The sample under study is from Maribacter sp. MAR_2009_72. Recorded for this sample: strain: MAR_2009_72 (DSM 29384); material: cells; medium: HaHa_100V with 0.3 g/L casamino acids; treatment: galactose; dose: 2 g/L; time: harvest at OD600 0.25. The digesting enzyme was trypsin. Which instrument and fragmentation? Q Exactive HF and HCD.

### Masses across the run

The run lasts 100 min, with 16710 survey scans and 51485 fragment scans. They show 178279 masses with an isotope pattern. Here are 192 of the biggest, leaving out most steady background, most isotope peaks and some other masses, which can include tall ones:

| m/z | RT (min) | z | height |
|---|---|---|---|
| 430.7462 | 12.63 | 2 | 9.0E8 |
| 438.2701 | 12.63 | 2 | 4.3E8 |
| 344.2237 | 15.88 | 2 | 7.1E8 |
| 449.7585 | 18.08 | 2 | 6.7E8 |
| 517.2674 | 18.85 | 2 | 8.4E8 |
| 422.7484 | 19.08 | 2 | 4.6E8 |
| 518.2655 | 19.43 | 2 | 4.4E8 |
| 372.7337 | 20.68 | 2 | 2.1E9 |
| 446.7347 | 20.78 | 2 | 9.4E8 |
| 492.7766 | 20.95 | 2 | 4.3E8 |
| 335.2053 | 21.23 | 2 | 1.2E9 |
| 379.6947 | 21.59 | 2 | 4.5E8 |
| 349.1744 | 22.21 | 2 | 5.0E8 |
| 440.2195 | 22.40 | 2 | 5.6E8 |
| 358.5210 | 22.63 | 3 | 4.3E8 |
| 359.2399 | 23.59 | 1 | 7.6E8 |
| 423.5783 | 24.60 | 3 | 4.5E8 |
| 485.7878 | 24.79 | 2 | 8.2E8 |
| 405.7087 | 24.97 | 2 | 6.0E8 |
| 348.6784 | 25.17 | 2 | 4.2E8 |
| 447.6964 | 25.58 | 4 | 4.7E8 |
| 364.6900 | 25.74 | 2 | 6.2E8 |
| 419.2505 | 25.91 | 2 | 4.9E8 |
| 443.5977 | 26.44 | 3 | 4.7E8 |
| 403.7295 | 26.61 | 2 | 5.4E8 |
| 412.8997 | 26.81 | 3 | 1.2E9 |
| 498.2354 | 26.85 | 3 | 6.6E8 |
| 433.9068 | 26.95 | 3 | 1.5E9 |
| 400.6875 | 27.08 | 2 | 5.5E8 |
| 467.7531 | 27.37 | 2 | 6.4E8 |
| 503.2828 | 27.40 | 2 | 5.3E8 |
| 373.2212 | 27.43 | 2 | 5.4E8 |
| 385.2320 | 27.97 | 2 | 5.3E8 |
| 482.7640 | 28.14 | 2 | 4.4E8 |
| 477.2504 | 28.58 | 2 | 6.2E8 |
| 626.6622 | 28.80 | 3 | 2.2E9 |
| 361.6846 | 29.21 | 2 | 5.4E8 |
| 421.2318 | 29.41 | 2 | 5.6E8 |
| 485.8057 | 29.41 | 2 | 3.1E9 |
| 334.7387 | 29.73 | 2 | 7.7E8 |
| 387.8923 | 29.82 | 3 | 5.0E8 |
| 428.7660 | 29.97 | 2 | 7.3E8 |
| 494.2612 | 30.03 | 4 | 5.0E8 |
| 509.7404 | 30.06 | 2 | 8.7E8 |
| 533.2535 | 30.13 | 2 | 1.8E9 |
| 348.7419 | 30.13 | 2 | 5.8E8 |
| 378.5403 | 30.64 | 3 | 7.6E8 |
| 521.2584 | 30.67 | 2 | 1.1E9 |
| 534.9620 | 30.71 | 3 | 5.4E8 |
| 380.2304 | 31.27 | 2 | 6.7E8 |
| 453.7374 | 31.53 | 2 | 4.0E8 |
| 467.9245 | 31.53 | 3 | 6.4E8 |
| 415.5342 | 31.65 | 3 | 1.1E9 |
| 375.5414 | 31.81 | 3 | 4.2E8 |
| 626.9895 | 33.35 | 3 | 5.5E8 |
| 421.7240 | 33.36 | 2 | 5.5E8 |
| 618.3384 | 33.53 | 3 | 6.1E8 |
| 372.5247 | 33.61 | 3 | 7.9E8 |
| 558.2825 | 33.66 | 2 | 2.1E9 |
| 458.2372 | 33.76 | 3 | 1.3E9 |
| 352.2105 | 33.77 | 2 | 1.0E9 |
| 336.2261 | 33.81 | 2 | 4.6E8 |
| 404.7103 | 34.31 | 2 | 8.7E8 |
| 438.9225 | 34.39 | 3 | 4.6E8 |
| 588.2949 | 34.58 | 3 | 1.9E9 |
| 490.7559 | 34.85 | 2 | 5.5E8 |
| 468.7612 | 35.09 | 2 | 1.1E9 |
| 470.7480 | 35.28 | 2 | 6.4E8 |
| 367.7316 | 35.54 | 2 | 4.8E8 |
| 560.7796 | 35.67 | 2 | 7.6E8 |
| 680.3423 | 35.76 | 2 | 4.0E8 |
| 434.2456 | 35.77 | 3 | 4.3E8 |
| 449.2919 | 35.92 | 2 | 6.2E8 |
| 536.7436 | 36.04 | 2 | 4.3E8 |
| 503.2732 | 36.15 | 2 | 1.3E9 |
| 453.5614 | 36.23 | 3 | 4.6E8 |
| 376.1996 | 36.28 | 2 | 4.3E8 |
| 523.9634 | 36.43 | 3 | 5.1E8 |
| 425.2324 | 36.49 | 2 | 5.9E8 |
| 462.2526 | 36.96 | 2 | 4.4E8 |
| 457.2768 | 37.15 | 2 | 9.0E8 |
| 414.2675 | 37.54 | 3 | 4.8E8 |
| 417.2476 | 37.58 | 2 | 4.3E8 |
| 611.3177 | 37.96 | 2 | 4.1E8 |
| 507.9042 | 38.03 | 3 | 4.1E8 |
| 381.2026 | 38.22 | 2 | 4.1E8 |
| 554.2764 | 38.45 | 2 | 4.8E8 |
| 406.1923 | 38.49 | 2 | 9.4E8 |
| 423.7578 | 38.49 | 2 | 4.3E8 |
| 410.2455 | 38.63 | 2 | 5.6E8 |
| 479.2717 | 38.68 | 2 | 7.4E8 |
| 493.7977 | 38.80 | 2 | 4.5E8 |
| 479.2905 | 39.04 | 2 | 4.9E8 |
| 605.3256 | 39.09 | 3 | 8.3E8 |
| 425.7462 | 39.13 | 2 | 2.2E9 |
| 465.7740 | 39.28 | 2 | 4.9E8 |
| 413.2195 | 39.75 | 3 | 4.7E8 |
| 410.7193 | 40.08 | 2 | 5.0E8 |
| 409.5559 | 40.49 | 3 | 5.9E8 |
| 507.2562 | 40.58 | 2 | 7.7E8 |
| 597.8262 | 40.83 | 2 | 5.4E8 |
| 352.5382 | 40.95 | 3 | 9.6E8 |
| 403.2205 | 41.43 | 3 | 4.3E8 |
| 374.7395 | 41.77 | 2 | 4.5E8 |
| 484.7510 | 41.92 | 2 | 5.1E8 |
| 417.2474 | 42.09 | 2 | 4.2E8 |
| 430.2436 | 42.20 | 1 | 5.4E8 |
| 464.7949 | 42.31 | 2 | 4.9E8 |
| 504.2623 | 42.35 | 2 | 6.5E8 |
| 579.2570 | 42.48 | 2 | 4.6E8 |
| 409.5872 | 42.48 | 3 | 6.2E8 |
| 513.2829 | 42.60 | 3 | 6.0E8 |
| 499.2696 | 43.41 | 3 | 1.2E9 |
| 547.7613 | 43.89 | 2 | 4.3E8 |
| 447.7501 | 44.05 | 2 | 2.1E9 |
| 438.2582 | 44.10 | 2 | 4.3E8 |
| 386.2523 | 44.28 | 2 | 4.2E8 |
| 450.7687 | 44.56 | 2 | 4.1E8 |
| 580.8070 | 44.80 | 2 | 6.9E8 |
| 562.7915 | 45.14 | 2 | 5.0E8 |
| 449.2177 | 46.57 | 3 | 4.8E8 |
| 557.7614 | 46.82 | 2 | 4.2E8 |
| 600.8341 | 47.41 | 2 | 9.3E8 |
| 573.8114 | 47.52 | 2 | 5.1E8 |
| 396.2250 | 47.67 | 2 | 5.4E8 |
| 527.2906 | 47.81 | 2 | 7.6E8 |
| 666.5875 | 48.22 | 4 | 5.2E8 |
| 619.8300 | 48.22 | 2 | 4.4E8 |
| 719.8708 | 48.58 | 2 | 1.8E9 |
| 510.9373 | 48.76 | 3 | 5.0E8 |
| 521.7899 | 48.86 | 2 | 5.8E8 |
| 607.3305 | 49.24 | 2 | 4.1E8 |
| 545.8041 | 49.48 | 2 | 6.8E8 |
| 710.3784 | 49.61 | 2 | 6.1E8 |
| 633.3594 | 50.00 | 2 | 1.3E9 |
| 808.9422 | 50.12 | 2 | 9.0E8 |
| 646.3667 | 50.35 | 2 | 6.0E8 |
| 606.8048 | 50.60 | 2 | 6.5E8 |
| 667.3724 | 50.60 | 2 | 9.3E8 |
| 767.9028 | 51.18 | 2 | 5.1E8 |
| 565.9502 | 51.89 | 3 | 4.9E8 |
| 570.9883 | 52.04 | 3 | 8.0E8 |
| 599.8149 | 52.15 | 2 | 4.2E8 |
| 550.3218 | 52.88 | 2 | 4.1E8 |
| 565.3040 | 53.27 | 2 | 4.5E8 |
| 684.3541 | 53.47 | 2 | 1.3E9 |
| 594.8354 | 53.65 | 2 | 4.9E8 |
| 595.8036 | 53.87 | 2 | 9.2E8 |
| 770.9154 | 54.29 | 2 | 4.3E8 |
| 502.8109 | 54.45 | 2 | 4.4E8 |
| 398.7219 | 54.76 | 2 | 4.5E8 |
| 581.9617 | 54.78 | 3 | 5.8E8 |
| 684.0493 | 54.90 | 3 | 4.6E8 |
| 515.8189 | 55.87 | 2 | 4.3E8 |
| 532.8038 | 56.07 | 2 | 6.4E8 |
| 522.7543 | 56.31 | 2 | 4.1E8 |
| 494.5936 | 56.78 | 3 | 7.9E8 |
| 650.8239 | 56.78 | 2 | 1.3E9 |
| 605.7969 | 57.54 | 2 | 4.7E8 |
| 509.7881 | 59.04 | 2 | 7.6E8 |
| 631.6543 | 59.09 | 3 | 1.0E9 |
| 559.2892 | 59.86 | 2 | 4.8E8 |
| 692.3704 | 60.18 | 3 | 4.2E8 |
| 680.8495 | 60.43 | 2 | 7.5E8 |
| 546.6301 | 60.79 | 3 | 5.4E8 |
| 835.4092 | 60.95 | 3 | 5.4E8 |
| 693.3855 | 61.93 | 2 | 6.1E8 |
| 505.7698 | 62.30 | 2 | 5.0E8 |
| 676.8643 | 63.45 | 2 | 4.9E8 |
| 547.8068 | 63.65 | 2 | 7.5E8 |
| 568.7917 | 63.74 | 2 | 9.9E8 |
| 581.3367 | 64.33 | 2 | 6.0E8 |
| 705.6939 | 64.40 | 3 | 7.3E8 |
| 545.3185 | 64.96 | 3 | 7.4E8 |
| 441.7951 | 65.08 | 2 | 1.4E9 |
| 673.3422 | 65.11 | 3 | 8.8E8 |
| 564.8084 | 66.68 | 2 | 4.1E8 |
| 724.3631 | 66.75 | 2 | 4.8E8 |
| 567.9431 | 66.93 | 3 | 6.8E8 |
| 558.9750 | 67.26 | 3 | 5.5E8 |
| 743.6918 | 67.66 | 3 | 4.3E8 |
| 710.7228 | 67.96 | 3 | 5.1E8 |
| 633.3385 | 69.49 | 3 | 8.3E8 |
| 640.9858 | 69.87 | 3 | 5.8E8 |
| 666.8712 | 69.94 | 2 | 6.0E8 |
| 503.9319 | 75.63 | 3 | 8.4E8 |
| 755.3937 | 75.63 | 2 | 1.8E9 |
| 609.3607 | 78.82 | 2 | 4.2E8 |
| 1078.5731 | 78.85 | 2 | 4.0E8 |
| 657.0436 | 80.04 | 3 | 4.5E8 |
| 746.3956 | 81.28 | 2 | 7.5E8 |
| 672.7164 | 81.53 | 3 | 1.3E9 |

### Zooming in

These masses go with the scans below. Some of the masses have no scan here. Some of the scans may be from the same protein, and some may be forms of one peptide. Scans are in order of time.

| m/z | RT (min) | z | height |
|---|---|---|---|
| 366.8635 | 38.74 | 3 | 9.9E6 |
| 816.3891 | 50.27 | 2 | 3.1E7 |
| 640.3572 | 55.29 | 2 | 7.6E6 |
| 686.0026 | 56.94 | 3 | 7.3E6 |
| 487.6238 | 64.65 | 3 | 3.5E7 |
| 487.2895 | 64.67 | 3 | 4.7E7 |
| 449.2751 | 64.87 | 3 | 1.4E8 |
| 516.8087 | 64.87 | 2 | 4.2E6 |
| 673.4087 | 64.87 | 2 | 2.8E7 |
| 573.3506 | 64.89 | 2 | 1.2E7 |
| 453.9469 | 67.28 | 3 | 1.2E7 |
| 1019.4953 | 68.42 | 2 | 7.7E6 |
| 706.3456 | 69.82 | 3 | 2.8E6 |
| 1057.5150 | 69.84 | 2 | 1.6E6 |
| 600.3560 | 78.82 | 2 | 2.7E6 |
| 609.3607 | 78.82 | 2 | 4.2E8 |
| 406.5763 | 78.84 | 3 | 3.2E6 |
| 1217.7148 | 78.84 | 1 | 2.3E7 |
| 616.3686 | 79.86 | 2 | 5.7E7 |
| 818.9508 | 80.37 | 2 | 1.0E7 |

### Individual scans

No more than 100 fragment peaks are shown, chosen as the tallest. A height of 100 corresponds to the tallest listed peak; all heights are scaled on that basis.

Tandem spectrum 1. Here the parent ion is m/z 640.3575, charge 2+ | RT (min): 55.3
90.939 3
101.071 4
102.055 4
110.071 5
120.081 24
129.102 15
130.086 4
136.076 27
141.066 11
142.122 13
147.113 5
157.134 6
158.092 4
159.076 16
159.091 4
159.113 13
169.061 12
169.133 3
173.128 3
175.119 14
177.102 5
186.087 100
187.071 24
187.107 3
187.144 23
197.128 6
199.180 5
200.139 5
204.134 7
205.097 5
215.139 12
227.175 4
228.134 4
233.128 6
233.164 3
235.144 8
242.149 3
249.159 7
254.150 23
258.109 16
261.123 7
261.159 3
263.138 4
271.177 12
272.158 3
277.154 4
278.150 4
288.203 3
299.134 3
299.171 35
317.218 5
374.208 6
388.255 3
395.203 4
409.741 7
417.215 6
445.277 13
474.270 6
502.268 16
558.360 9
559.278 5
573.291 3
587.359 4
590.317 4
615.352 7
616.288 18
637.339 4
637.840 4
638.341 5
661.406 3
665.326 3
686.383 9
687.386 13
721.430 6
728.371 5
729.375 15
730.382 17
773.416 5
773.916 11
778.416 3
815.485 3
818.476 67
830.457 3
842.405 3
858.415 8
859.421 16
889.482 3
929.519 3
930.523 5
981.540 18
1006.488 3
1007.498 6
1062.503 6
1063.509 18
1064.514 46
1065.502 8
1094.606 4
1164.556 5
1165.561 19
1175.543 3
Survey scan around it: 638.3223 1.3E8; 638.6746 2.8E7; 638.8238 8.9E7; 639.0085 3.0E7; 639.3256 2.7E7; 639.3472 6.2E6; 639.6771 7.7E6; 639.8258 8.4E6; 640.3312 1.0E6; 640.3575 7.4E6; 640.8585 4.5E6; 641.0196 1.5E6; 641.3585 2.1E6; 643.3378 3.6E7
Candidate sequences:
1. ANIYPYLGAIGK: 0.99
Annotated peaks: 129.102: y_1-H2O | 130.086: y_1-NH3 | 136.076: Y immonium | 147.113: y_1 | 158.092: a_2 | 169.061: b_2-NH3 | 186.087: b_2 | 187.107: y_2-NH3 | 204.134: y_2 | 242.149: internal LGA | 271.177: a_3 | 299.171: b_3 | 317.218: y_3 | 374.208: internal IYP | 388.255: y_4 | 409.741: y_8²⁺ | 445.277: y_5 | 502.268: internal PYLGA | 558.360: y_6 | 615.352: internal PYLGAI | 721.430: y_7 | 818.476: y_8 | 981.540: y_9

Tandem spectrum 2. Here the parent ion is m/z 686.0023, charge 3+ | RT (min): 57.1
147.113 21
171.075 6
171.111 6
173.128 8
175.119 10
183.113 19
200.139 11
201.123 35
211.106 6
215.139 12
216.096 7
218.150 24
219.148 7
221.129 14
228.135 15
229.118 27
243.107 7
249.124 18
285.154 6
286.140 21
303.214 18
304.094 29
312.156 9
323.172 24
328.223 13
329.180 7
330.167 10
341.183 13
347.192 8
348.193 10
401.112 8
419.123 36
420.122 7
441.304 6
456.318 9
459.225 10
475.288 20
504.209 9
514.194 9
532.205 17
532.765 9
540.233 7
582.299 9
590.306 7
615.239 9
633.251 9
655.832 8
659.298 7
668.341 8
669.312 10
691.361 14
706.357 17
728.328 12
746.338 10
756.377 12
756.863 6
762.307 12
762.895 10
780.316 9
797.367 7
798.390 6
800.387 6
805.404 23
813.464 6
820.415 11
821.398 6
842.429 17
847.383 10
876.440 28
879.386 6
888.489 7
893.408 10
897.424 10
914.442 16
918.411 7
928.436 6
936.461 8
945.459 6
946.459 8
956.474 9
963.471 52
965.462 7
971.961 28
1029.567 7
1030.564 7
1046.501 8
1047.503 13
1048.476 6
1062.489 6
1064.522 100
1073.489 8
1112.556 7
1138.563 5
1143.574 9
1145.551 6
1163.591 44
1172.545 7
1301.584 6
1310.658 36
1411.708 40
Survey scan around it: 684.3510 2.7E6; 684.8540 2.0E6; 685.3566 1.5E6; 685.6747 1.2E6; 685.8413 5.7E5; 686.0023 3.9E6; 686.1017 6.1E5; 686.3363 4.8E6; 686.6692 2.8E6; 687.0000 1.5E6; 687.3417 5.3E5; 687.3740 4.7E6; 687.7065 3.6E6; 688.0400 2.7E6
Candidate sequences:
1. IN(deam)GMDITFVTSANTDKEAK: 0.98
Source protein: Large ribosomal subunit protein uL5 (rplE, A0A1H4NB15, Maribacter dokdonensis)
Annotated peaks: 147.113: y_1 | 200.139: y_2-H2O | 201.123: a_2 | 211.106: b_2-H2O | 215.139: internal IT | 216.096: internal NT | 218.150: y_2 | 221.129: internal TF-CO | 229.118: b_2 | 249.124: internal TF | 286.140: b_3 | 304.094: internal N(deam)GM | 329.180: y_3-H2O | 330.167: y_3-NH3 | 347.192: y_3 | 348.193: internal TFV | 419.123: internal N(deam)GMD | 475.288: y_4 | 504.209: a_5 | 514.194: b_5-H2O | 532.205: b_5 | 532.765: y_10²⁺ | 582.299: y_11²⁺ | 655.832: y_12²⁺ | 691.361: y_6 | 706.357: y_13²⁺ | 728.328: b_7-H2O | 746.338: b_7 | 762.895: y_14²⁺ | 805.404: y_7 | 820.415: y_15²⁺ | 876.440: y_8 | 893.408: b_8 | 914.442: y_17²⁺ | 945.459: y_9-H2O | 963.471: y_9 | 971.961: y_18²⁺ | 1046.501: y_10-H2O | 1047.503: y_10-NH3 | 1064.522: y_10 | 1163.591: y_11 | 1310.658: y_12 | 1411.708: y_13

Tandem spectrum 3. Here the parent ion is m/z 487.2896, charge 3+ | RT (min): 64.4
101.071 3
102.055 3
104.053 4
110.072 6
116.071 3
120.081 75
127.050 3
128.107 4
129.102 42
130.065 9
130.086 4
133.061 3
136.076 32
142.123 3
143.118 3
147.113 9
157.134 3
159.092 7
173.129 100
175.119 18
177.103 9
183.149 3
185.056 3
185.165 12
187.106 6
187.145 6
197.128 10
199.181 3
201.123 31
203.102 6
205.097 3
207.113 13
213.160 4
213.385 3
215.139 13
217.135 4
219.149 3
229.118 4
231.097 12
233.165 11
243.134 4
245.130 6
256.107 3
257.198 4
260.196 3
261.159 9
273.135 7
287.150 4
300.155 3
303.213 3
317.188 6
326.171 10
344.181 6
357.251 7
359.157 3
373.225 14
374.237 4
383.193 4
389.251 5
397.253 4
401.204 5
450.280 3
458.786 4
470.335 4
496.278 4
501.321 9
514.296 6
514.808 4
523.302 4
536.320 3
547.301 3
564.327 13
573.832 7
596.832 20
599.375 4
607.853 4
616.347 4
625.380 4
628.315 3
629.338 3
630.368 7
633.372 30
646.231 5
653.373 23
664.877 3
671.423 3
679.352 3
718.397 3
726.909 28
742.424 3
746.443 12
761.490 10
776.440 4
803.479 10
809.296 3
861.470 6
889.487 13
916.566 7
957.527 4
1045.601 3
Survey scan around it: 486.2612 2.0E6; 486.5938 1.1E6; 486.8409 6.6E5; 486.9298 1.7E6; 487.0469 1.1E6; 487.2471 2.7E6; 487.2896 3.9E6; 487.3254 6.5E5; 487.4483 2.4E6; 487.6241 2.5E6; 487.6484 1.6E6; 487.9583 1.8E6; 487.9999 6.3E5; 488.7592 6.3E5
Candidate sequences:
1. SLLTELGLPFKKN: 0.99
Source protein: Large ribosomal subunit protein uL5 (rplE, A0A1H4NB15, Maribacter dokdonensis)
Annotated peaks: 102.055: E immonium | 120.081: F immonium | 133.061: y_1 | 173.129: a_2 | 201.123: b_2 | 261.159: y_2 | 300.155: internal ELG | 317.188: y_5²⁺ | 326.171: internal LTE-H2O | 344.181: internal LTE | 373.225: internal PFK | 389.251: y_3 | 401.204: internal TELG | 450.280: y_8-NH3²⁺ | 458.786: y_8²⁺ | 501.321: internal PFKK | 514.296: y_9-H2O²⁺ | 523.302: y_9²⁺ | 536.320: y_4 | 573.832: y_10²⁺ | 616.347: y_5-NH3 | 630.368: y_11²⁺ | 633.372: y_5 | 746.443: y_6 | 803.479: y_7 | 916.566: y_8 | 1045.601: y_9

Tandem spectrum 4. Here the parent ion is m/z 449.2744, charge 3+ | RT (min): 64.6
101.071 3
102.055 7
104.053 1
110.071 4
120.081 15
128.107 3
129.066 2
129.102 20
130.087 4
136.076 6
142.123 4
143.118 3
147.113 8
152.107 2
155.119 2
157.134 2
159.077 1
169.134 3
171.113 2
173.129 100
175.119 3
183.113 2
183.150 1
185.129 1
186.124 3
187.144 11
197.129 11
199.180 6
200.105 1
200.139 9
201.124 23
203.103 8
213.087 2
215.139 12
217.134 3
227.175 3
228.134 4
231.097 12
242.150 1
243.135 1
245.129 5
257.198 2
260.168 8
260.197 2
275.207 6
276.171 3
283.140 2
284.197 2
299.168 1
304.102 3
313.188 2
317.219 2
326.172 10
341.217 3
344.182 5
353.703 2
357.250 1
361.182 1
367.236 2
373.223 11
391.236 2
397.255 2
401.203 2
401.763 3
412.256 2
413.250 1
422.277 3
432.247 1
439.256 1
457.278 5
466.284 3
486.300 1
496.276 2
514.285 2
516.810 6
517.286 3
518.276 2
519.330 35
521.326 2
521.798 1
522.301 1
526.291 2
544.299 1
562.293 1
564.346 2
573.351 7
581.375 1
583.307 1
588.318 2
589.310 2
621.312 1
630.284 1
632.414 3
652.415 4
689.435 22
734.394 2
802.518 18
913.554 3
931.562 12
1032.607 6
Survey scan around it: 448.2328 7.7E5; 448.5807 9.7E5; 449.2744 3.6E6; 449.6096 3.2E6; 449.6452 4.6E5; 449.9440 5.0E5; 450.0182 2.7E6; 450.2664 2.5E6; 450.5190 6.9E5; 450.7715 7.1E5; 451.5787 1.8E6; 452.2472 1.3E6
Against scan 3, this peptide measures about 114.05 Da lighter. The peaks in common include scan 3's b_2. Moved by the same mass, divided by the ion's charge: that scan's y_2 to 147.113 (y_1 here), y_3 to 275.207 (y_2 here), y_4 to 422.277 (y_3 here), y_5 to 519.330 (y_4 here), y_5²⁺ to 260.168 (y_4²⁺ here).
Candidate sequences:
1. SLLTELGLPFKK: 0.99
Source protein: Large ribosomal subunit protein uL5 (rplE, A0A1H4NB15, Maribacter dokdonensis)
Annotated peaks: 102.055: E immonium | 120.081: F immonium | 129.102: y_1-H2O | 130.087: y_1-NH3 | 143.118: internal LG-CO | 147.113: y_1 | 171.113: internal LG | 173.129: a_2 | 183.113: b_2-H2O | 187.144: internal LT-CO | 197.129: internal LT-H2O | 199.180: internal LL-CO | 201.124: b_2 | 203.103: internal TE-CO | 213.087: internal TE-H2O | 215.139: internal LT | 217.134: internal PF-CO | 227.175: internal LL | 231.097: internal TE | 243.135: internal EL | 245.129: internal PF | 257.198: y_2-H2O | 260.168: y_4²⁺ | 275.207: y_2 | 276.171: internal FK | 284.197: internal LGL | 326.172: internal LTE-H2O | 344.182: internal LTE | 373.223: internal PFK | 401.203: internal TELG | 401.763: y_7²⁺ | 422.277: y_3 | 457.278: y_8-H2O²⁺ | 466.284: y_8²⁺ | 516.810: y_9²⁺ | 519.330: y_4 | 526.291: b_5-H2O | 544.299: b_5 | 564.346: y_10-H2O²⁺ | 573.351: y_10²⁺ | 632.414: y_5 | 689.435: y_6 | 802.518: y_7 | 913.554: y_8-H2O | 931.562: y_8 | 1032.607: y_9

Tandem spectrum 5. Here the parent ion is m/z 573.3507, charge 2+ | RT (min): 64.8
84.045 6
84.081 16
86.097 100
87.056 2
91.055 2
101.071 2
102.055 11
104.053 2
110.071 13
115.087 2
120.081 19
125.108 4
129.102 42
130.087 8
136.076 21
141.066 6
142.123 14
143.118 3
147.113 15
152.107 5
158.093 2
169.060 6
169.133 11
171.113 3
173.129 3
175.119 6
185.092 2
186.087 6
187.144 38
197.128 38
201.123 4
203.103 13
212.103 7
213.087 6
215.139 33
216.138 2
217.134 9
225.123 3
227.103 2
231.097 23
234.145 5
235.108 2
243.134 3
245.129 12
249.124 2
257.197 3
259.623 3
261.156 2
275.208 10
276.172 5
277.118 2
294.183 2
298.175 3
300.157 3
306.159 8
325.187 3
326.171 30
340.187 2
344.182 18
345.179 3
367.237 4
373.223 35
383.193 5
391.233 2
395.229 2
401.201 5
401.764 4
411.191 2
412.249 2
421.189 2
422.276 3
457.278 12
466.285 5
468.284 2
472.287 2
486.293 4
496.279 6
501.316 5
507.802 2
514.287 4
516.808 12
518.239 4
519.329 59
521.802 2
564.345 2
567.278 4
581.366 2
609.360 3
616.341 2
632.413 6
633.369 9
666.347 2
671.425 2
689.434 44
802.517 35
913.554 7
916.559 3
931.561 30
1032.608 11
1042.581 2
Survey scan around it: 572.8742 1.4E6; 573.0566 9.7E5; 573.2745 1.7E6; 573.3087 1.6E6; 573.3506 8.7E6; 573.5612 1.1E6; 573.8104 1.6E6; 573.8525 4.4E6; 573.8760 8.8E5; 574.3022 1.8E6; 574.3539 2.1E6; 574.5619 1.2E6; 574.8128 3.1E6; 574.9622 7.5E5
Relative to scan 4, the neutral mass is about 200.11 Da lighter. The two peak together, so the shorter may have broken off the longer in the ion source. Shared peaks include that scan's y_5, y_6, y_7, y_7²⁺, y_8, y_8²⁺, y_9 and y_9²⁺. Shifted by that mass: that scan's b_5 to 344.182 (b_3 here).
Candidate sequences:
1. LTELGLPFKK: 0.99
Source protein: Large ribosomal subunit protein uL5 (rplE, A0A1H4NB15, Maribacter dokdonensis)
Annotated peaks: 84.045: E-H2O immonium | 84.081: K-NH3 immonium | 86.097: L/I immonium | 102.055: E immonium | 120.081: F immonium | 129.102: y_1-H2O | 130.087: y_1-NH3 | 143.118: internal LG-CO | 147.113: y_1 | 171.113: internal LG | 187.144: a_2 | 197.128: b_2-H2O | 203.103: internal TE-CO | 213.087: internal TE-H2O | 215.139: b_2 | 217.134: internal PF-CO | 225.123: internal EL-H2O | 231.097: internal TE | 243.134: internal EL | 245.129: internal PF | 257.197: y_2-H2O | 275.208: y_2 | 276.172: internal FK | 300.157: internal ELG | 326.171: b_3-H2O | 344.182: b_3 | 373.223: internal PFK | 401.201: internal TELG | 401.764: y_7²⁺ | 422.276: y_3 | 457.278: y_8-H2O²⁺ | 466.285: y_8²⁺ | 486.293: a_5 | 496.279: b_5-H2O | 501.316: y_4-H2O | 507.802: y_9-H2O²⁺ | 514.287: b_5 | 516.808: y_9²⁺ | 519.329: y_4 | 564.345: parent-H2O²⁺ | 609.360: b_6-H2O | 632.413: y_5 | 689.434: y_6 | 802.517: y_7 | 913.554: y_8-H2O | 931.561: y_8 | 1032.608: y_9

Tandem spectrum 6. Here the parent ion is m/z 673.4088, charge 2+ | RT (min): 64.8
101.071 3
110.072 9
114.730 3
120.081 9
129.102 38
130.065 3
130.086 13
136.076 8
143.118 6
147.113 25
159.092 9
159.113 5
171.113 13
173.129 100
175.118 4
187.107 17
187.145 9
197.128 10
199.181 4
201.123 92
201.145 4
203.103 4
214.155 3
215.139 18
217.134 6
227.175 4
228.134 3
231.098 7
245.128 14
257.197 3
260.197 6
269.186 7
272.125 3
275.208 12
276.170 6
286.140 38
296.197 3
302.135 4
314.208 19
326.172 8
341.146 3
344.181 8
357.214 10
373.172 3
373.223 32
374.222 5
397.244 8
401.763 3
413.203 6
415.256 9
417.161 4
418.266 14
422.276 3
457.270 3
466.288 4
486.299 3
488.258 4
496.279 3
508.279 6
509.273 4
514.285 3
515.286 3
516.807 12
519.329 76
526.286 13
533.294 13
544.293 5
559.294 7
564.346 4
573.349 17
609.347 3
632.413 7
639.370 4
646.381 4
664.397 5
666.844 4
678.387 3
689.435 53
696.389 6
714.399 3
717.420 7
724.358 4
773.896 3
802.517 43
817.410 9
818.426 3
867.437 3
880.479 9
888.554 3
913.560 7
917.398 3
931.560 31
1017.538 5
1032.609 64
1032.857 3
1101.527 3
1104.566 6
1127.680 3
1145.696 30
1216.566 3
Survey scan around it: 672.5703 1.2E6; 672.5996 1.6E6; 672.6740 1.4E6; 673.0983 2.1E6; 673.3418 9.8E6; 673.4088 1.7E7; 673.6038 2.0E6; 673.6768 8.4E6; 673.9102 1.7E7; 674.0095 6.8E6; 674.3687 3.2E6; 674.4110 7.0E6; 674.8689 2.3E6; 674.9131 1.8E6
Same neutral mass as scan 4, in a different charge state and at about the same time. The peaks in common include that scan's y_6, y_7, y_7²⁺, y_8, y_8²⁺, y_9, y_9²⁺ and y_10²⁺.
Candidate sequences:
1. SLLTELGLPFKK: 0.99
Source protein: Large ribosomal subunit protein uL5 (rplE, A0A1H4NB15, Maribacter dokdonensis)
Annotated peaks: 120.081: F immonium | 129.102: y_1-H2O | 130.086: y_1-NH3 | 147.113: y_1 | 173.129: a_2 | 187.145: internal LT-CO | 197.128: internal LT-H2O | 199.181: internal LL-CO | 201.123: b_2 | 203.103: internal TE-CO | 215.139: internal LT | 217.134: internal PF-CO | 227.175: internal LL | 231.098: internal TE | 245.128: internal PF | 257.197: y_2-H2O | 275.208: y_2 | 276.170: internal FK | 296.197: b_3-H2O | 314.208: b_3 | 326.172: internal LTE-H2O | 344.181: internal LTE | 373.223: internal PFK | 397.244: b_4-H2O | 401.763: y_7²⁺ | 415.256: b_4 | 422.276: y_3 | 466.288: y_8²⁺ | 516.807: y_9²⁺ | 519.329: y_4 | 526.286: b_5-H2O | 544.293: b_5 | 564.346: y_10-H2O²⁺ | 573.349: y_10²⁺ | 632.413: y_5 | 639.370: b_6-H2O | 664.397: parent-H2O²⁺ | 689.435: y_6 | 696.389: b_7-H2O | 714.399: b_7 | 802.517: y_7 | 913.560: y_8-H2O | 931.560: y_8 | 1032.609: y_9 | 1127.680: y_10-H2O | 1145.696: y_10
Likely also present: LGDVSVDDLSHYAIDGTIK (3+), giving 171.113: b_2 | 260.197: y_2 | 286.140: b_3 | 418.266: y_4 | 533.294: y_5 | 646.381: y_6 | 880.479: y_8 | 1017.538: y_9 | 1104.566: y_10

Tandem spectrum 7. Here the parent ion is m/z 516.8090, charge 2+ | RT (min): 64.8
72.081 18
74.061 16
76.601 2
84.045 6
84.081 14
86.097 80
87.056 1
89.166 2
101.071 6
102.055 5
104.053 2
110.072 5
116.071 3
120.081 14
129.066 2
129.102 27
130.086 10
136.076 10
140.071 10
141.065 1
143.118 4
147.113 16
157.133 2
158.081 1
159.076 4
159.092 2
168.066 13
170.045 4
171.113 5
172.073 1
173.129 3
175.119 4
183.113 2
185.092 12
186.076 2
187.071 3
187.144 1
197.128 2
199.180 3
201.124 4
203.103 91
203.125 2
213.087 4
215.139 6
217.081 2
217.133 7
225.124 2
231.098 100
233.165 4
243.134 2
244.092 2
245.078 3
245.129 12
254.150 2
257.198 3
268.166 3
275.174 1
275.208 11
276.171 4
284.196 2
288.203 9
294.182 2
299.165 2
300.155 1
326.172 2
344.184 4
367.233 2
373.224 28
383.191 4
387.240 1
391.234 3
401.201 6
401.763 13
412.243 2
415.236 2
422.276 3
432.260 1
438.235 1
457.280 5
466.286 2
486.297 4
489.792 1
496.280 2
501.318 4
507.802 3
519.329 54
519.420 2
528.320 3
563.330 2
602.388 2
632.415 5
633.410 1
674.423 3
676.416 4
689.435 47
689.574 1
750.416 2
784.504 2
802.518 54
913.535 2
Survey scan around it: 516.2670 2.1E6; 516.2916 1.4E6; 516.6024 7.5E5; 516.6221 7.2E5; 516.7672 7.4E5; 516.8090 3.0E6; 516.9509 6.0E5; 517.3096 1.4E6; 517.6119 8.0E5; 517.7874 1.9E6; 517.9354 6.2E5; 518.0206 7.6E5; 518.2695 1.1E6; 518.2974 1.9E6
Relative to scan 5, the neutral mass is about 113.08 Da lighter. The two peak together, so the shorter may have broken off the longer in the ion source. The peaks in common include that scan's y_2, y_3, y_4, y_5, y_6, y_7, y_7²⁺ and y_8²⁺. Moved by the same mass: scan 5's b_3 to 231.098 (b_2 here), b_5 to 401.201 (b_4 here).
Candidate sequences:
1. TELGLPFKK: 0.99
Source protein: Large ribosomal subunit protein uL5 (rplE, A0A1H4NB15, Maribacter dokdonensis)
Annotated peaks: 74.061: a_1 | 84.045: E-H2O immonium | 84.081: K-NH3 immonium | 86.097: L/I immonium | 102.055: E immonium | 120.081: F immonium | 129.102: y_1-H2O | 130.086: y_1-NH3 | 143.118: internal LG-CO | 147.113: y_1 | 171.113: internal LG | 203.103: a_2 | 213.087: b_2-H2O | 215.139: internal EL-CO | 217.133: internal PF-CO | 225.124: internal EL-H2O | 231.098: b_2 | 243.134: internal EL | 245.129: internal PF | 257.198: y_2-H2O | 268.166: internal GLP | 275.208: y_2 | 276.171: internal FK | 284.196: internal LGL | 300.155: internal ELG | 326.172: b_3-H2O | 344.184: b_3 | 373.224: internal PFK | 383.191: b_4-H2O | 401.201: b_4 | 401.763: y_7²⁺ | 415.236: internal GLPF | 422.276: y_3 | 457.280: y_8-H2O²⁺ | 466.286: y_8²⁺ | 496.280: b_5-H2O | 501.318: y_4-H2O | 507.802: parent-H2O²⁺ | 519.329: y_4 | 632.415: y_5 | 689.435: y_6 | 802.518: y_7

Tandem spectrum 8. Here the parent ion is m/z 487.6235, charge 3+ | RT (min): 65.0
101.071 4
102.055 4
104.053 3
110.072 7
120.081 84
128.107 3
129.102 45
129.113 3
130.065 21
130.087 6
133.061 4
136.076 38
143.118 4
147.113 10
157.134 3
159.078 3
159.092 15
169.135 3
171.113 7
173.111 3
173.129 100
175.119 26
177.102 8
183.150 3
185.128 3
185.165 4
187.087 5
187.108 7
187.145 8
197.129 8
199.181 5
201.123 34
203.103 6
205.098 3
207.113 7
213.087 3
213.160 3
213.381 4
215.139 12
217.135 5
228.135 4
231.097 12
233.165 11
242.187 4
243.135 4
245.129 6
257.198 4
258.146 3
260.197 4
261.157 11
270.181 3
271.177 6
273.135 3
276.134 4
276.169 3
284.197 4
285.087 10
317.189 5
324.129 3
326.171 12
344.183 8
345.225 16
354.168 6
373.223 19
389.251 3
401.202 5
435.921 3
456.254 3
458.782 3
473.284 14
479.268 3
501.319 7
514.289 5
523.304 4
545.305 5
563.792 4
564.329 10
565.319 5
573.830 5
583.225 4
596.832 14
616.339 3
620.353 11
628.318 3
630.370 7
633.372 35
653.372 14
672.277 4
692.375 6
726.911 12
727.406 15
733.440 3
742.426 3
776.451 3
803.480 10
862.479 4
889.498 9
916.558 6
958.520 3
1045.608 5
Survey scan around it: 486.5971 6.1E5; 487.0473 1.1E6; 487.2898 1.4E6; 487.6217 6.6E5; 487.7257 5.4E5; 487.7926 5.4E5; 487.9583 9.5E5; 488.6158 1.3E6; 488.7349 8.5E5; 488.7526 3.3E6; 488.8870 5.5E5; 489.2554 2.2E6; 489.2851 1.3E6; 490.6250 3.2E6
Candidate sequences:
1. SLLTELGLPFKKN with an M+1 precursor: 0.99
Source protein: Large ribosomal subunit protein uL5 (rplE, A0A1H4NB15, Maribacter dokdonensis)
Annotated peaks: 102.055: E immonium | 120.081: F immonium | 133.061: y_1 | 173.129: a_2 | 201.123: b_2 | 261.157: y_2 | 284.197: internal LGL | 317.189: y_5²⁺ | 326.171: internal LTE-H2O | 344.183: internal LTE | 373.223: internal PFK | 389.251: y_3 | 401.202: internal TELG | 458.782: y_8²⁺ | 501.319: internal PFKK | 523.304: y_9²⁺ | 565.319: y_10-NH3²⁺ | 573.830: y_10²⁺ | 616.339: y_5-NH3 | 630.370: y_11²⁺ | 633.372: y_5 | 803.480: y_7 | 916.558: y_8 | 1045.608: y_9

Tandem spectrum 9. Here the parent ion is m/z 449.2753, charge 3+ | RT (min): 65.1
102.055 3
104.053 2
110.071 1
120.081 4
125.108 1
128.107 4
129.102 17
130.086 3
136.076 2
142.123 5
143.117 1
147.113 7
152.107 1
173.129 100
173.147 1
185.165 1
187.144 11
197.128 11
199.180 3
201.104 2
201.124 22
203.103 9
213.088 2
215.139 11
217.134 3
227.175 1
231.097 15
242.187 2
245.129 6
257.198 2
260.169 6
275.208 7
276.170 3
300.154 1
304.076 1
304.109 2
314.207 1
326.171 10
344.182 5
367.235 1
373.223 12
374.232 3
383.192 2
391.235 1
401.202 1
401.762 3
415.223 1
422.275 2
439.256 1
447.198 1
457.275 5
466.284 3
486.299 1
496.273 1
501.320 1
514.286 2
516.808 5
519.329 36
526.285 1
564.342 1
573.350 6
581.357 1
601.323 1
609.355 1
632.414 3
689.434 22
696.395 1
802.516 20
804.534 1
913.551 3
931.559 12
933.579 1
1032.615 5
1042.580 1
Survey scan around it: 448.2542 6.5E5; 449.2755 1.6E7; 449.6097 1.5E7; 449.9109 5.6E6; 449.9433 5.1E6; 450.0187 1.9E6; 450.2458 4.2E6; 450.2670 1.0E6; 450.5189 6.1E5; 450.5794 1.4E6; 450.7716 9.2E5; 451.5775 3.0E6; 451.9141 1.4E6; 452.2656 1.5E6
The same neutral mass as scan 6, in a different charge state and at about the same time. The peaks in common include that scan's y_6, y_7, y_7²⁺, y_8, y_8²⁺, y_9, y_9²⁺ and y_10²⁺.
Candidate sequences:
1. SLLTELGLPFKK: 0.99
Source protein: Large ribosomal subunit protein uL5 (rplE, A0A1H4NB15, Maribacter dokdonensis)
Annotated peaks: 102.055: E immonium | 120.081: F immonium | 129.102: y_1-H2O | 130.086: y_1-NH3 | 147.113: y_1 | 173.129: a_2 | 187.144: internal LT-CO | 197.128: internal LT-H2O | 199.180: internal LL-CO | 201.124: b_2 | 203.103: internal TE-CO | 213.088: internal TE-H2O | 215.139: internal LT | 217.134: internal PF-CO | 227.175: internal LL | 231.097: internal TE | 245.129: internal PF | 257.198: y_2-H2O | 260.169: y_4²⁺ | 275.208: y_2 | 276.170: internal FK | 300.154: internal ELG | 314.207: b_3 | 326.171: internal LTE-H2O | 344.182: internal LTE | 373.223: internal PFK | 401.202: internal TELG | 401.762: y_7²⁺ | 422.275: y_3 | 457.275: y_8-H2O²⁺ | 466.284: y_8²⁺ | 501.320: y_4-H2O | 516.808: y_9²⁺ | 519.329: y_4 | 526.285: b_5-H2O | 564.342: y_10-H2O²⁺ | 573.350: y_10²⁺ | 632.414: y_5 | 689.434: y_6 | 696.395: b_7-H2O | 802.516: y_7 | 913.551: y_8-H2O | 931.559: y_8 | 1032.615: y_9

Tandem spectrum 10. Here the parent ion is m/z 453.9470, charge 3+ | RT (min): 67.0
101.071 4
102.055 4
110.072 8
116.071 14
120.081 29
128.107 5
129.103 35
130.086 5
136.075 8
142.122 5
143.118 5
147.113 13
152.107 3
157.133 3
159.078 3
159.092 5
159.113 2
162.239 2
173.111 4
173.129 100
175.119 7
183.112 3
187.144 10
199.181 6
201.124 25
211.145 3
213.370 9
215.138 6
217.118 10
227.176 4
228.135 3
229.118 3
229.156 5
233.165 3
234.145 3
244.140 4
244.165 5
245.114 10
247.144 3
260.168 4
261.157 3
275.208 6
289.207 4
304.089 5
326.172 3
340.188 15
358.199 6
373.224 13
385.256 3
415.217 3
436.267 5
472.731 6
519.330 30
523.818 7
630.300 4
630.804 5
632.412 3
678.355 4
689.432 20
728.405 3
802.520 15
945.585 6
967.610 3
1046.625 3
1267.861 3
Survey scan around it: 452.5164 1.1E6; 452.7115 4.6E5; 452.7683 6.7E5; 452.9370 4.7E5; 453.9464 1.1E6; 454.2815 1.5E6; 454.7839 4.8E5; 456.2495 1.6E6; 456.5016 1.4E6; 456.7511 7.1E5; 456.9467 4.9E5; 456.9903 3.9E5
Against scan 9, this peptide measures about 14.02 Da heavier. Shared peaks include that scan's b_2, y_1, y_2, y_4, y_4²⁺, y_5, y_6 and y_7. Moved by the same mass, divided by the ion's charge: that scan's y_8 to 945.585, y_9 to 1046.625, y_9²⁺ to 523.818.
Candidate sequences:
1. SLLTE(me)LGLPFKK: 0.90
Source protein: Large ribosomal subunit protein uL5 (rplE, A0A1H4NB15, Maribacter dokdonensis)
Annotated peaks: 120.081: F immonium | 129.103: y_1-H2O | 130.086: y_1-NH3 | 147.113: y_1 | 173.129: a_2 | 183.112: b_2-H2O | 187.144: internal LT-CO | 199.181: internal LL-CO | 201.124: b_2 | 211.145: internal LP | 215.138: internal LT | 217.118: internal TE(me)-CO | 227.176: internal LL | 245.114: internal TE(me) | 260.168: y_4²⁺ | 275.208: y_2 | 340.188: internal LTE(me)-H2O | 358.199: internal LTE(me) | 373.224: internal PFK | 415.217: internal TE(me)LG | 519.330: y_4 | 523.818: y_9²⁺ | 632.412: y_5 | 689.432: y_6 | 802.520: y_7 | 945.585: y_8 | 1046.625: y_9

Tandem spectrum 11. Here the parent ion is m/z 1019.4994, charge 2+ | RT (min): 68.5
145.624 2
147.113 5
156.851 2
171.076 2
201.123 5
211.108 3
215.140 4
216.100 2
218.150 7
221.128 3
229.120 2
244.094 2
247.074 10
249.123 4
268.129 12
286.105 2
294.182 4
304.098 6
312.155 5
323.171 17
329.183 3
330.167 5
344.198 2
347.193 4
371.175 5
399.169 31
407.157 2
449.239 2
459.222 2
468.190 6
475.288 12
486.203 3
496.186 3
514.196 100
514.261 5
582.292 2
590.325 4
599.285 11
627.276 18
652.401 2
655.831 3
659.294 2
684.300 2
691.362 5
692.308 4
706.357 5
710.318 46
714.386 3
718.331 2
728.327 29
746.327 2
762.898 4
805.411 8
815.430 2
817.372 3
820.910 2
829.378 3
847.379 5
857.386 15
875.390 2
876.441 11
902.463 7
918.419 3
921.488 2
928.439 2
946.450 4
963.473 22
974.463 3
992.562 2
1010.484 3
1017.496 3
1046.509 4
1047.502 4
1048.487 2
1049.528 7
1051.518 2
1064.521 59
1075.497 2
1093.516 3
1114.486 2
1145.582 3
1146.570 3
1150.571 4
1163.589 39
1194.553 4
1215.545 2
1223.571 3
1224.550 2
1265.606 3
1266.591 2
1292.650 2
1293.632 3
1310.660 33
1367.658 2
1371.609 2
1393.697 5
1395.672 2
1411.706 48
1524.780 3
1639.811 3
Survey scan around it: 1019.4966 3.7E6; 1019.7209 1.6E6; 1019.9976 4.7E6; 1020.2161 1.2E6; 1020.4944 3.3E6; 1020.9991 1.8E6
Against scan 2, the neutral mass is about 18.00 Da lighter. Shared peaks include scan 2's y_10, y_11, y_11²⁺, y_12, y_12²⁺, y_13, y_13²⁺ and y_14²⁺. Moved by the same mass: scan 2's b_5 to 514.196, b_7 to 728.327, b_8 to 875.390.
Candidate sequences:
1. IN(-nh3)GMDITFVTSANTDKEAK: 0.70
2. none of these: 0.30
Source protein: Large ribosomal subunit protein uL5 (rplE, A0A1H4NB15, Maribacter dokdonensis), if the peptide is right
Annotated peaks: 147.113: y_1 | 201.123: y_2-NH3 | 211.108: b_2 | 215.140: internal IT | 216.100: internal NT | 218.150: y_2 | 221.128: internal TF-CO | 229.120: internal DI | 247.074: internal MD | 249.123: internal TF | 268.129: b_3 | 304.098: internal GMD | 329.183: y_3-H2O | 330.167: y_3-NH3 | 347.193: y_3 | 371.175: a_4 | 399.169: b_4 | 449.239: internal TFVT | 459.222: internal NTDK | 475.288: y_4 | 486.203: a_5 | 496.186: b_5-H2O | 514.196: b_5 | 582.292: y_11²⁺ | 599.285: a_6 | 627.276: b_6 | 655.831: y_12²⁺ | 691.362: y_6 | 706.357: y_13²⁺ | 710.318: b_7-H2O | 728.327: b_7 | 762.898: y_14²⁺ | 805.411: y_7 | 857.386: b_8-H2O | 875.390: b_8 | 876.441: y_8 | 963.473: y_9 | 974.463: b_9 | 1010.484: parent-H2O²⁺ | 1046.509: y_10-H2O | 1047.502: y_10-NH3 | 1064.521: y_10 | 1145.582: y_11-H2O | 1146.570: y_11-NH3 | 1163.589: y_11 | 1292.650: y_12-H2O | 1293.632: y_12-NH3 | 1310.660: y_12 | 1393.697: y_13-H2O | 1411.706: y_13 | 1524.780: y_14 | 1639.811: y_15

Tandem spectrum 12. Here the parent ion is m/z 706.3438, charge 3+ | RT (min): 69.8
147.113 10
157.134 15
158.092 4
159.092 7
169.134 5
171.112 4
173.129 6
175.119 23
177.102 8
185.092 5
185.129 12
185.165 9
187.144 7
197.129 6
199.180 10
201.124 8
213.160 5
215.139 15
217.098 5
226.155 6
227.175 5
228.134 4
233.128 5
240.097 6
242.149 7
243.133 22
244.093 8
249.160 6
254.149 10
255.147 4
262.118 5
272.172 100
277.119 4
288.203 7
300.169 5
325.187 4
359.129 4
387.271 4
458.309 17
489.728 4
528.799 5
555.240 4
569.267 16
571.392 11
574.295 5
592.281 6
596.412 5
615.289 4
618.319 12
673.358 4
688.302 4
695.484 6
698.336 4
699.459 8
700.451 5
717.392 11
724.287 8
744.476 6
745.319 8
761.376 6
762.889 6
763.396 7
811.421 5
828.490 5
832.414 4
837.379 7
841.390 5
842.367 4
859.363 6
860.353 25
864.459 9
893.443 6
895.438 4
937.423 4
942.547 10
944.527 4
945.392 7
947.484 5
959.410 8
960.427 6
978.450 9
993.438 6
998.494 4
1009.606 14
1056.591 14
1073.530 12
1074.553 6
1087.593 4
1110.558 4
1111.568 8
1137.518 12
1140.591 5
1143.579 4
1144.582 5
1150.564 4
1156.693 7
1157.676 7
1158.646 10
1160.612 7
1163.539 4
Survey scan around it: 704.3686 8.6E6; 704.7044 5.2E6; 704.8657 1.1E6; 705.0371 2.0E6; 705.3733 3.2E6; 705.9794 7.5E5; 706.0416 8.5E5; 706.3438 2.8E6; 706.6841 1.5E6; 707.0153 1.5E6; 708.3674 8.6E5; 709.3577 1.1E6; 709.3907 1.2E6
Candidate sequences:
1. FNEDFSTISMNEQIAVLR with an M+3 precursor: 0.55
2. FN(deam)EDFSTISMNEQIAVLR with an M+2 precursor: 0.20
3. FNEDFSTISMN(deam)EQIAVLR with an M+2 precursor: 0.15
Annotated peaks (first sequence): 158.092: y_1-NH3 | 175.119: y_1 | 262.118: b_2 | 288.203: y_2 | 387.271: y_3 | 458.309: y_4 | 571.392: y_5 | 828.490: y_7 | 1143.579: y_10-NH3 | 1144.582: y_10-NH3 M+1 | 1160.612: y_10

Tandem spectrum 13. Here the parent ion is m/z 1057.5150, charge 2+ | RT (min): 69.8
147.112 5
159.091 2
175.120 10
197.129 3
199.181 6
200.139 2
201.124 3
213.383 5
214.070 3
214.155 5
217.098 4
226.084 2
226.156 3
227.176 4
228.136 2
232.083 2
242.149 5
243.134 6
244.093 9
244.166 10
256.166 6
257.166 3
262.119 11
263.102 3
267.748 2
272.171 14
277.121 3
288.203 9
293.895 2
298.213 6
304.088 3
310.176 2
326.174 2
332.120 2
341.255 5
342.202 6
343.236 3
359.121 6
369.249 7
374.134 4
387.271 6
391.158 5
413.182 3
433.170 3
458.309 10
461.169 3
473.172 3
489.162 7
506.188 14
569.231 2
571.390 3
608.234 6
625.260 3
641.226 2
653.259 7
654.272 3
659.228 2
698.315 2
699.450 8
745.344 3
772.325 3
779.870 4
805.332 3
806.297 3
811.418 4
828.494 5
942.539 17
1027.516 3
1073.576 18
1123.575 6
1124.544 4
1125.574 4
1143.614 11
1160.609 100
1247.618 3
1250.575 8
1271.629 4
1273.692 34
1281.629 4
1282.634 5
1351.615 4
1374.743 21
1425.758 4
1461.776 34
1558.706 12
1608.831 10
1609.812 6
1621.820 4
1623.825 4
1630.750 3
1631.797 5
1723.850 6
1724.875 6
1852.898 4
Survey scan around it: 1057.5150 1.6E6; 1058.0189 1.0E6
Candidate sequences:
1. FNEDFSTISMNEQIAVLR: 0.99
Annotated peaks: 175.120: y_1 | 201.124: internal IS | 214.155: internal QI-CO | 226.084: internal NE-H2O | 242.149: internal QI | 244.093: internal NE | 262.119: b_2 | 263.102: internal DF | 288.203: y_2 | 359.121: internal NED | 374.134: b_3-NH3 | 387.271: y_3 | 391.158: b_3 | 458.309: y_4 | 489.162: b_4-NH3 | 506.188: b_4 | 571.390: y_5 | 625.260: a_5 | 653.259: b_5 | 699.450: y_6 | 828.494: y_7 | 942.539: y_8 | 1073.576: y_9 | 1160.609: y_10 | 1273.692: y_11 | 1374.743: y_12 | 1461.776: y_13 | 1608.831: y_14 | 1723.850: y_15 | 1852.898: y_16

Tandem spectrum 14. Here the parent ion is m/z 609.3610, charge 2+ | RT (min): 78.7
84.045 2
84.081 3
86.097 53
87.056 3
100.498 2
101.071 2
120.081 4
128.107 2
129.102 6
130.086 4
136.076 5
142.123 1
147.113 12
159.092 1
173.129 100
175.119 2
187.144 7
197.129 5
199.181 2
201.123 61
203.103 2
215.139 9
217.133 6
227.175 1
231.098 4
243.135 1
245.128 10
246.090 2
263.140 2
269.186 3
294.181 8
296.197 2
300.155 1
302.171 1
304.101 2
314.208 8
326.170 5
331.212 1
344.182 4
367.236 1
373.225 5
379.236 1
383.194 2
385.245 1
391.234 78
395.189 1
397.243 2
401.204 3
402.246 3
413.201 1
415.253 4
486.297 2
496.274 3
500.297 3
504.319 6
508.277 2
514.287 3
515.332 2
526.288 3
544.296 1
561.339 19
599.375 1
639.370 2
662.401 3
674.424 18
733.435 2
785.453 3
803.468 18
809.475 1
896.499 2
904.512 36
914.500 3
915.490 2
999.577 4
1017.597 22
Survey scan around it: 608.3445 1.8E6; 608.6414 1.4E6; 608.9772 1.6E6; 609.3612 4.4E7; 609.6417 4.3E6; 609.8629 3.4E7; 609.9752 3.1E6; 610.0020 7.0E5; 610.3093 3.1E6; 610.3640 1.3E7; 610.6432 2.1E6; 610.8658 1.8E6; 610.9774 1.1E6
Against scan 4, this peptide measures about 128.09 Da lighter. Recurring here: that scan's b_2, b_5 and y_1. Moved by the same mass: that scan's y_3 to 294.181 (y_2 here), y_4 to 391.234 (y_3 here), y_5 to 504.319 (y_4 here), y_6 to 561.339 (y_5 here), y_7 to 674.424 (y_6 here).
Candidate sequences:
1. SLLTELGLPFK: 0.99
Source protein: Large ribosomal subunit protein uL5 (rplE, A0A1H4NB15, Maribacter dokdonensis)
Annotated peaks: 84.045: E-H2O immonium | 84.081: K-NH3 immonium | 86.097: L/I immonium | 120.081: F immonium | 129.102: y_1-H2O | 130.086: y_1-NH3 | 147.113: y_1 | 173.129: a_2 | 187.144: internal LT-CO | 197.129: internal LT-H2O | 199.181: internal LL-CO | 201.123: b_2 | 203.103: internal TE-CO | 215.139: internal LT | 217.133: internal PF-CO | 227.175: internal LL | 231.098: internal TE | 243.135: internal EL | 245.128: internal PF | 294.181: y_2 | 296.197: b_3-H2O | 300.155: internal ELG | 314.208: b_3 | 326.170: internal LTE-H2O | 344.182: internal LTE | 373.225: y_3-H2O | 391.234: y_3 | 397.243: b_4-H2O | 401.204: internal TELG | 415.253: b_4 | 500.297: y_9-H2O²⁺ | 504.319: y_4 | 526.288: b_5-H2O | 544.296: b_5 | 561.339: y_5 | 639.370: b_6-H2O | 674.424: y_6 | 785.453: y_7-H2O | 803.468: y_7 | 809.475: b_8-H2O | 904.512: y_8 | 1017.597: y_9

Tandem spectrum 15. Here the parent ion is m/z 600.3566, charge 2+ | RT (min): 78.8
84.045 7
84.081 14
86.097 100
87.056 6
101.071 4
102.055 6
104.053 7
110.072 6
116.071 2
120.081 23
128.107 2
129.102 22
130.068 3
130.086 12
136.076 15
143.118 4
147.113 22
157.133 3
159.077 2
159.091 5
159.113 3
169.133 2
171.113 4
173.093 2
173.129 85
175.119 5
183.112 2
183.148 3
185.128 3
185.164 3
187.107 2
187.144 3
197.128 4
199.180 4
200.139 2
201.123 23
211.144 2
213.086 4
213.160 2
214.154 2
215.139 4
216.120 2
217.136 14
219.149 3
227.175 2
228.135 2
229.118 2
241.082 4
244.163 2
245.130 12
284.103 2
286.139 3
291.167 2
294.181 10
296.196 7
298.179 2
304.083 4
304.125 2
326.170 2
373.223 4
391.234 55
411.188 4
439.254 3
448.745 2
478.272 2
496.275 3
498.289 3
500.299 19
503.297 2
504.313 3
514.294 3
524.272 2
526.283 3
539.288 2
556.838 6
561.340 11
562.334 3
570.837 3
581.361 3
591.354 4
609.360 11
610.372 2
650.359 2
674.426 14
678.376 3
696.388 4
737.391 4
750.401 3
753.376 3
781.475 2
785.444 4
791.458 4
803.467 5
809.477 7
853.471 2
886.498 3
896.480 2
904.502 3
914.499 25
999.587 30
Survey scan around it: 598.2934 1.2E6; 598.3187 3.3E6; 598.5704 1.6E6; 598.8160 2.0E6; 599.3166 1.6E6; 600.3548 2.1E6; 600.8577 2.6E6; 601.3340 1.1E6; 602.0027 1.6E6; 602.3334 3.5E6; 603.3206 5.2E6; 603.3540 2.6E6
Relative to scan 14, the neutral mass is about 18.01 Da lighter. Shared peaks include scan 14's b_2, y_1, y_2, y_3, y_4, y_5, y_6 and y_7. Shifted by that mass: scan 14's b_5 to 526.283, y_8 to 886.498, y_9 to 999.587.
Candidate sequences:
1. SLLT(-h2o)ELGLPFK: 0.55
2. none of these: 0.45
Source protein: Large ribosomal subunit protein uL5 (rplE, A0A1H4NB15, Maribacter dokdonensis), if the peptide is right
Annotated peaks: 84.045: E-H2O immonium | 84.081: K-NH3 immonium | 86.097: L/I immonium | 102.055: E immonium | 120.081: F immonium | 129.102: y_1-H2O | 130.086: y_1-NH3 | 143.118: internal LG-CO | 147.113: y_1 | 169.133: internal LT(-h2o)-CO | 171.113: internal LG | 173.129: a_2 | 183.112: b_2-H2O | 183.148: internal LP-CO | 197.128: internal LT(-h2o) | 199.180: internal LL-CO | 201.123: b_2 | 211.144: internal LP | 213.086: internal T(-h2o)E | 227.175: internal LL | 245.130: internal PF | 294.181: y_2 | 296.196: b_3-H2O | 326.170: internal LT(-h2o)E | 373.223: y_3-H2O | 391.234: y_3 | 439.254: internal LLT(-h2o)E | 498.289: a_5 | 500.299: y_9²⁺ | 504.313: y_4 | 526.283: b_5 | 556.838: y_10²⁺ | 561.340: y_5 | 591.354: parent-H2O²⁺ | 674.426: y_6 | 678.376: b_7-H2O | 696.388: b_7 | 803.467: y_7 | 809.477: b_8 | 886.498: y_8 | 999.587: y_9

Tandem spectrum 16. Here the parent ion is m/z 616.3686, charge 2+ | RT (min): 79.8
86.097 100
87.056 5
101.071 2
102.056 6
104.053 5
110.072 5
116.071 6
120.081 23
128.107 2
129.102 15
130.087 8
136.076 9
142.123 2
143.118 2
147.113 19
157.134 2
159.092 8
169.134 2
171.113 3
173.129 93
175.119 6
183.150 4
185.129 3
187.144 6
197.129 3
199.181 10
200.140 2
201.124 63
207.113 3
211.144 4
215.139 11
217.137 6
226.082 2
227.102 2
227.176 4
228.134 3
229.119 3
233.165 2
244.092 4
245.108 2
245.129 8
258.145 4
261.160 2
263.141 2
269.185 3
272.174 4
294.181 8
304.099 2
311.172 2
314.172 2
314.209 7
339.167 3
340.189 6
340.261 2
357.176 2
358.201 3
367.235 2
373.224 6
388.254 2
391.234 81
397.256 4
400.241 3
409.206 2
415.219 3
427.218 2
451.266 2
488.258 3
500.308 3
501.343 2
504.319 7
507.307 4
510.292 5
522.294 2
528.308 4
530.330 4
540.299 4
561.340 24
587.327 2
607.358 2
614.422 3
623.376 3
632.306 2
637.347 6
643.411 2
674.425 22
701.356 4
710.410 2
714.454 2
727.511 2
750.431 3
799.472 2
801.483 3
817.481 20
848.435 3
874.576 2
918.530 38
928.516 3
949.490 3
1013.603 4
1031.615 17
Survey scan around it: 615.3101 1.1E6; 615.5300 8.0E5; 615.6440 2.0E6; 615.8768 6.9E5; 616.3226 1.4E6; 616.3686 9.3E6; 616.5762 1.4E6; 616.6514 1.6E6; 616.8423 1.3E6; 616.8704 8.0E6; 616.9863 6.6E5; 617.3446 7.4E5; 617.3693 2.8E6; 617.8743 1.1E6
Against scan 14, this peptide measures about 14.02 Da heavier. The peaks in common include that scan's b_2, b_3, y_1, y_2, y_3, y_4, y_5 and y_6. Shifted by that mass: scan 14's y_7 to 817.481, y_8 to 918.530, y_9 to 1031.615.
Candidate sequences:
1. SLLTE(me)LGLPFK: 0.90
Source protein: Large ribosomal subunit protein uL5 (rplE, A0A1H4NB15, Maribacter dokdonensis)
Annotated peaks: 86.097: L/I immonium | 120.081: F immonium | 129.102: y_1-H2O | 130.087: y_1-NH3 | 143.118: internal LG-CO | 147.113: y_1 | 171.113: internal LG | 173.129: a_2 | 183.150: internal LP-CO | 187.144: internal LT-CO | 197.129: internal LT-H2O | 199.181: internal LL-CO | 201.124: b_2 | 211.144: internal LP | 215.139: internal LT | 227.176: internal LL | 245.129: internal PF | 294.181: y_2 | 314.172: internal E(me)LG | 314.209: b_3 | 340.189: internal LTE(me)-H2O | 358.201: internal LTE(me) | 373.224: y_3-H2O | 391.234: y_3 | 400.241: y_7-H2O²⁺ | 415.219: internal TE(me)LG | 504.319: y_4 | 507.307: y_9-H2O²⁺ | 540.299: b_5-H2O | 561.340: y_5 | 607.358: parent-H2O²⁺ | 674.425: y_6 | 710.410: b_7-H2O | 799.472: y_7-H2O | 817.481: y_7 | 918.530: y_8 | 1013.603: y_9-H2O | 1031.615: y_9

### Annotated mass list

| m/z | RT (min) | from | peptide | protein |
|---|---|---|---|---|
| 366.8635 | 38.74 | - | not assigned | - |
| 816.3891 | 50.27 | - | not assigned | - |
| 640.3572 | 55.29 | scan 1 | ANIYPYLGAIGK | - |
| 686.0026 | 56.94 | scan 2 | IN(deam)GMDITFVTSANTDKEAK | rplE |
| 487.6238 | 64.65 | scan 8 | SLLTELGLPFKKN with an M+1 precursor | rplE |
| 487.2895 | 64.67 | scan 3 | SLLTELGLPFKKN | rplE |
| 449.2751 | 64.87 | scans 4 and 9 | SLLTELGLPFKK | rplE |
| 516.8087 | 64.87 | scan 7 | TELGLPFKK | rplE |
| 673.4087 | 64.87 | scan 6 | SLLTELGLPFKK | rplE |
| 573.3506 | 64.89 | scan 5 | LTELGLPFKK | rplE |
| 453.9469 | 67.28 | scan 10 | SLLTE(me)LGLPFKK | rplE |
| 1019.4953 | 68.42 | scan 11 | IN(-nh3)GMDITFVTSANTDKEAK (uncertain) | rplE, if the peptide is right |
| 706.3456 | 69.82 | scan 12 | FNEDFSTISMNEQIAVLR with an M+3 precursor (uncertain) | - |
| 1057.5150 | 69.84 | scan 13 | FNEDFSTISMNEQIAVLR | - |
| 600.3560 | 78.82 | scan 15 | SLLT(-h2o)ELGLPFK (uncertain) | rplE, if the peptide is right |
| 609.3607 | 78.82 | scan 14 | SLLTELGLPFK | rplE |
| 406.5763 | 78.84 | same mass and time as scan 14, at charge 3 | SLLTELGLPFK | rplE |
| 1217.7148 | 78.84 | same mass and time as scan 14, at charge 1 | SLLTELGLPFK | rplE |
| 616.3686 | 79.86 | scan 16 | SLLTE(me)LGLPFK | rplE |
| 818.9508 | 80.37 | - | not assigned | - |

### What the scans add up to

- Scans 2, 3, 4, 5, 6, 7, 8, 9, 10, 14 and 16: 6 peptides of Large ribosomal subunit protein uL5 (rplE, A0A1H4NB15, Maribacter dokdonensis). These scans cover residues 152-183 of its 183 residues. Scans 11 and 15 may belong here too.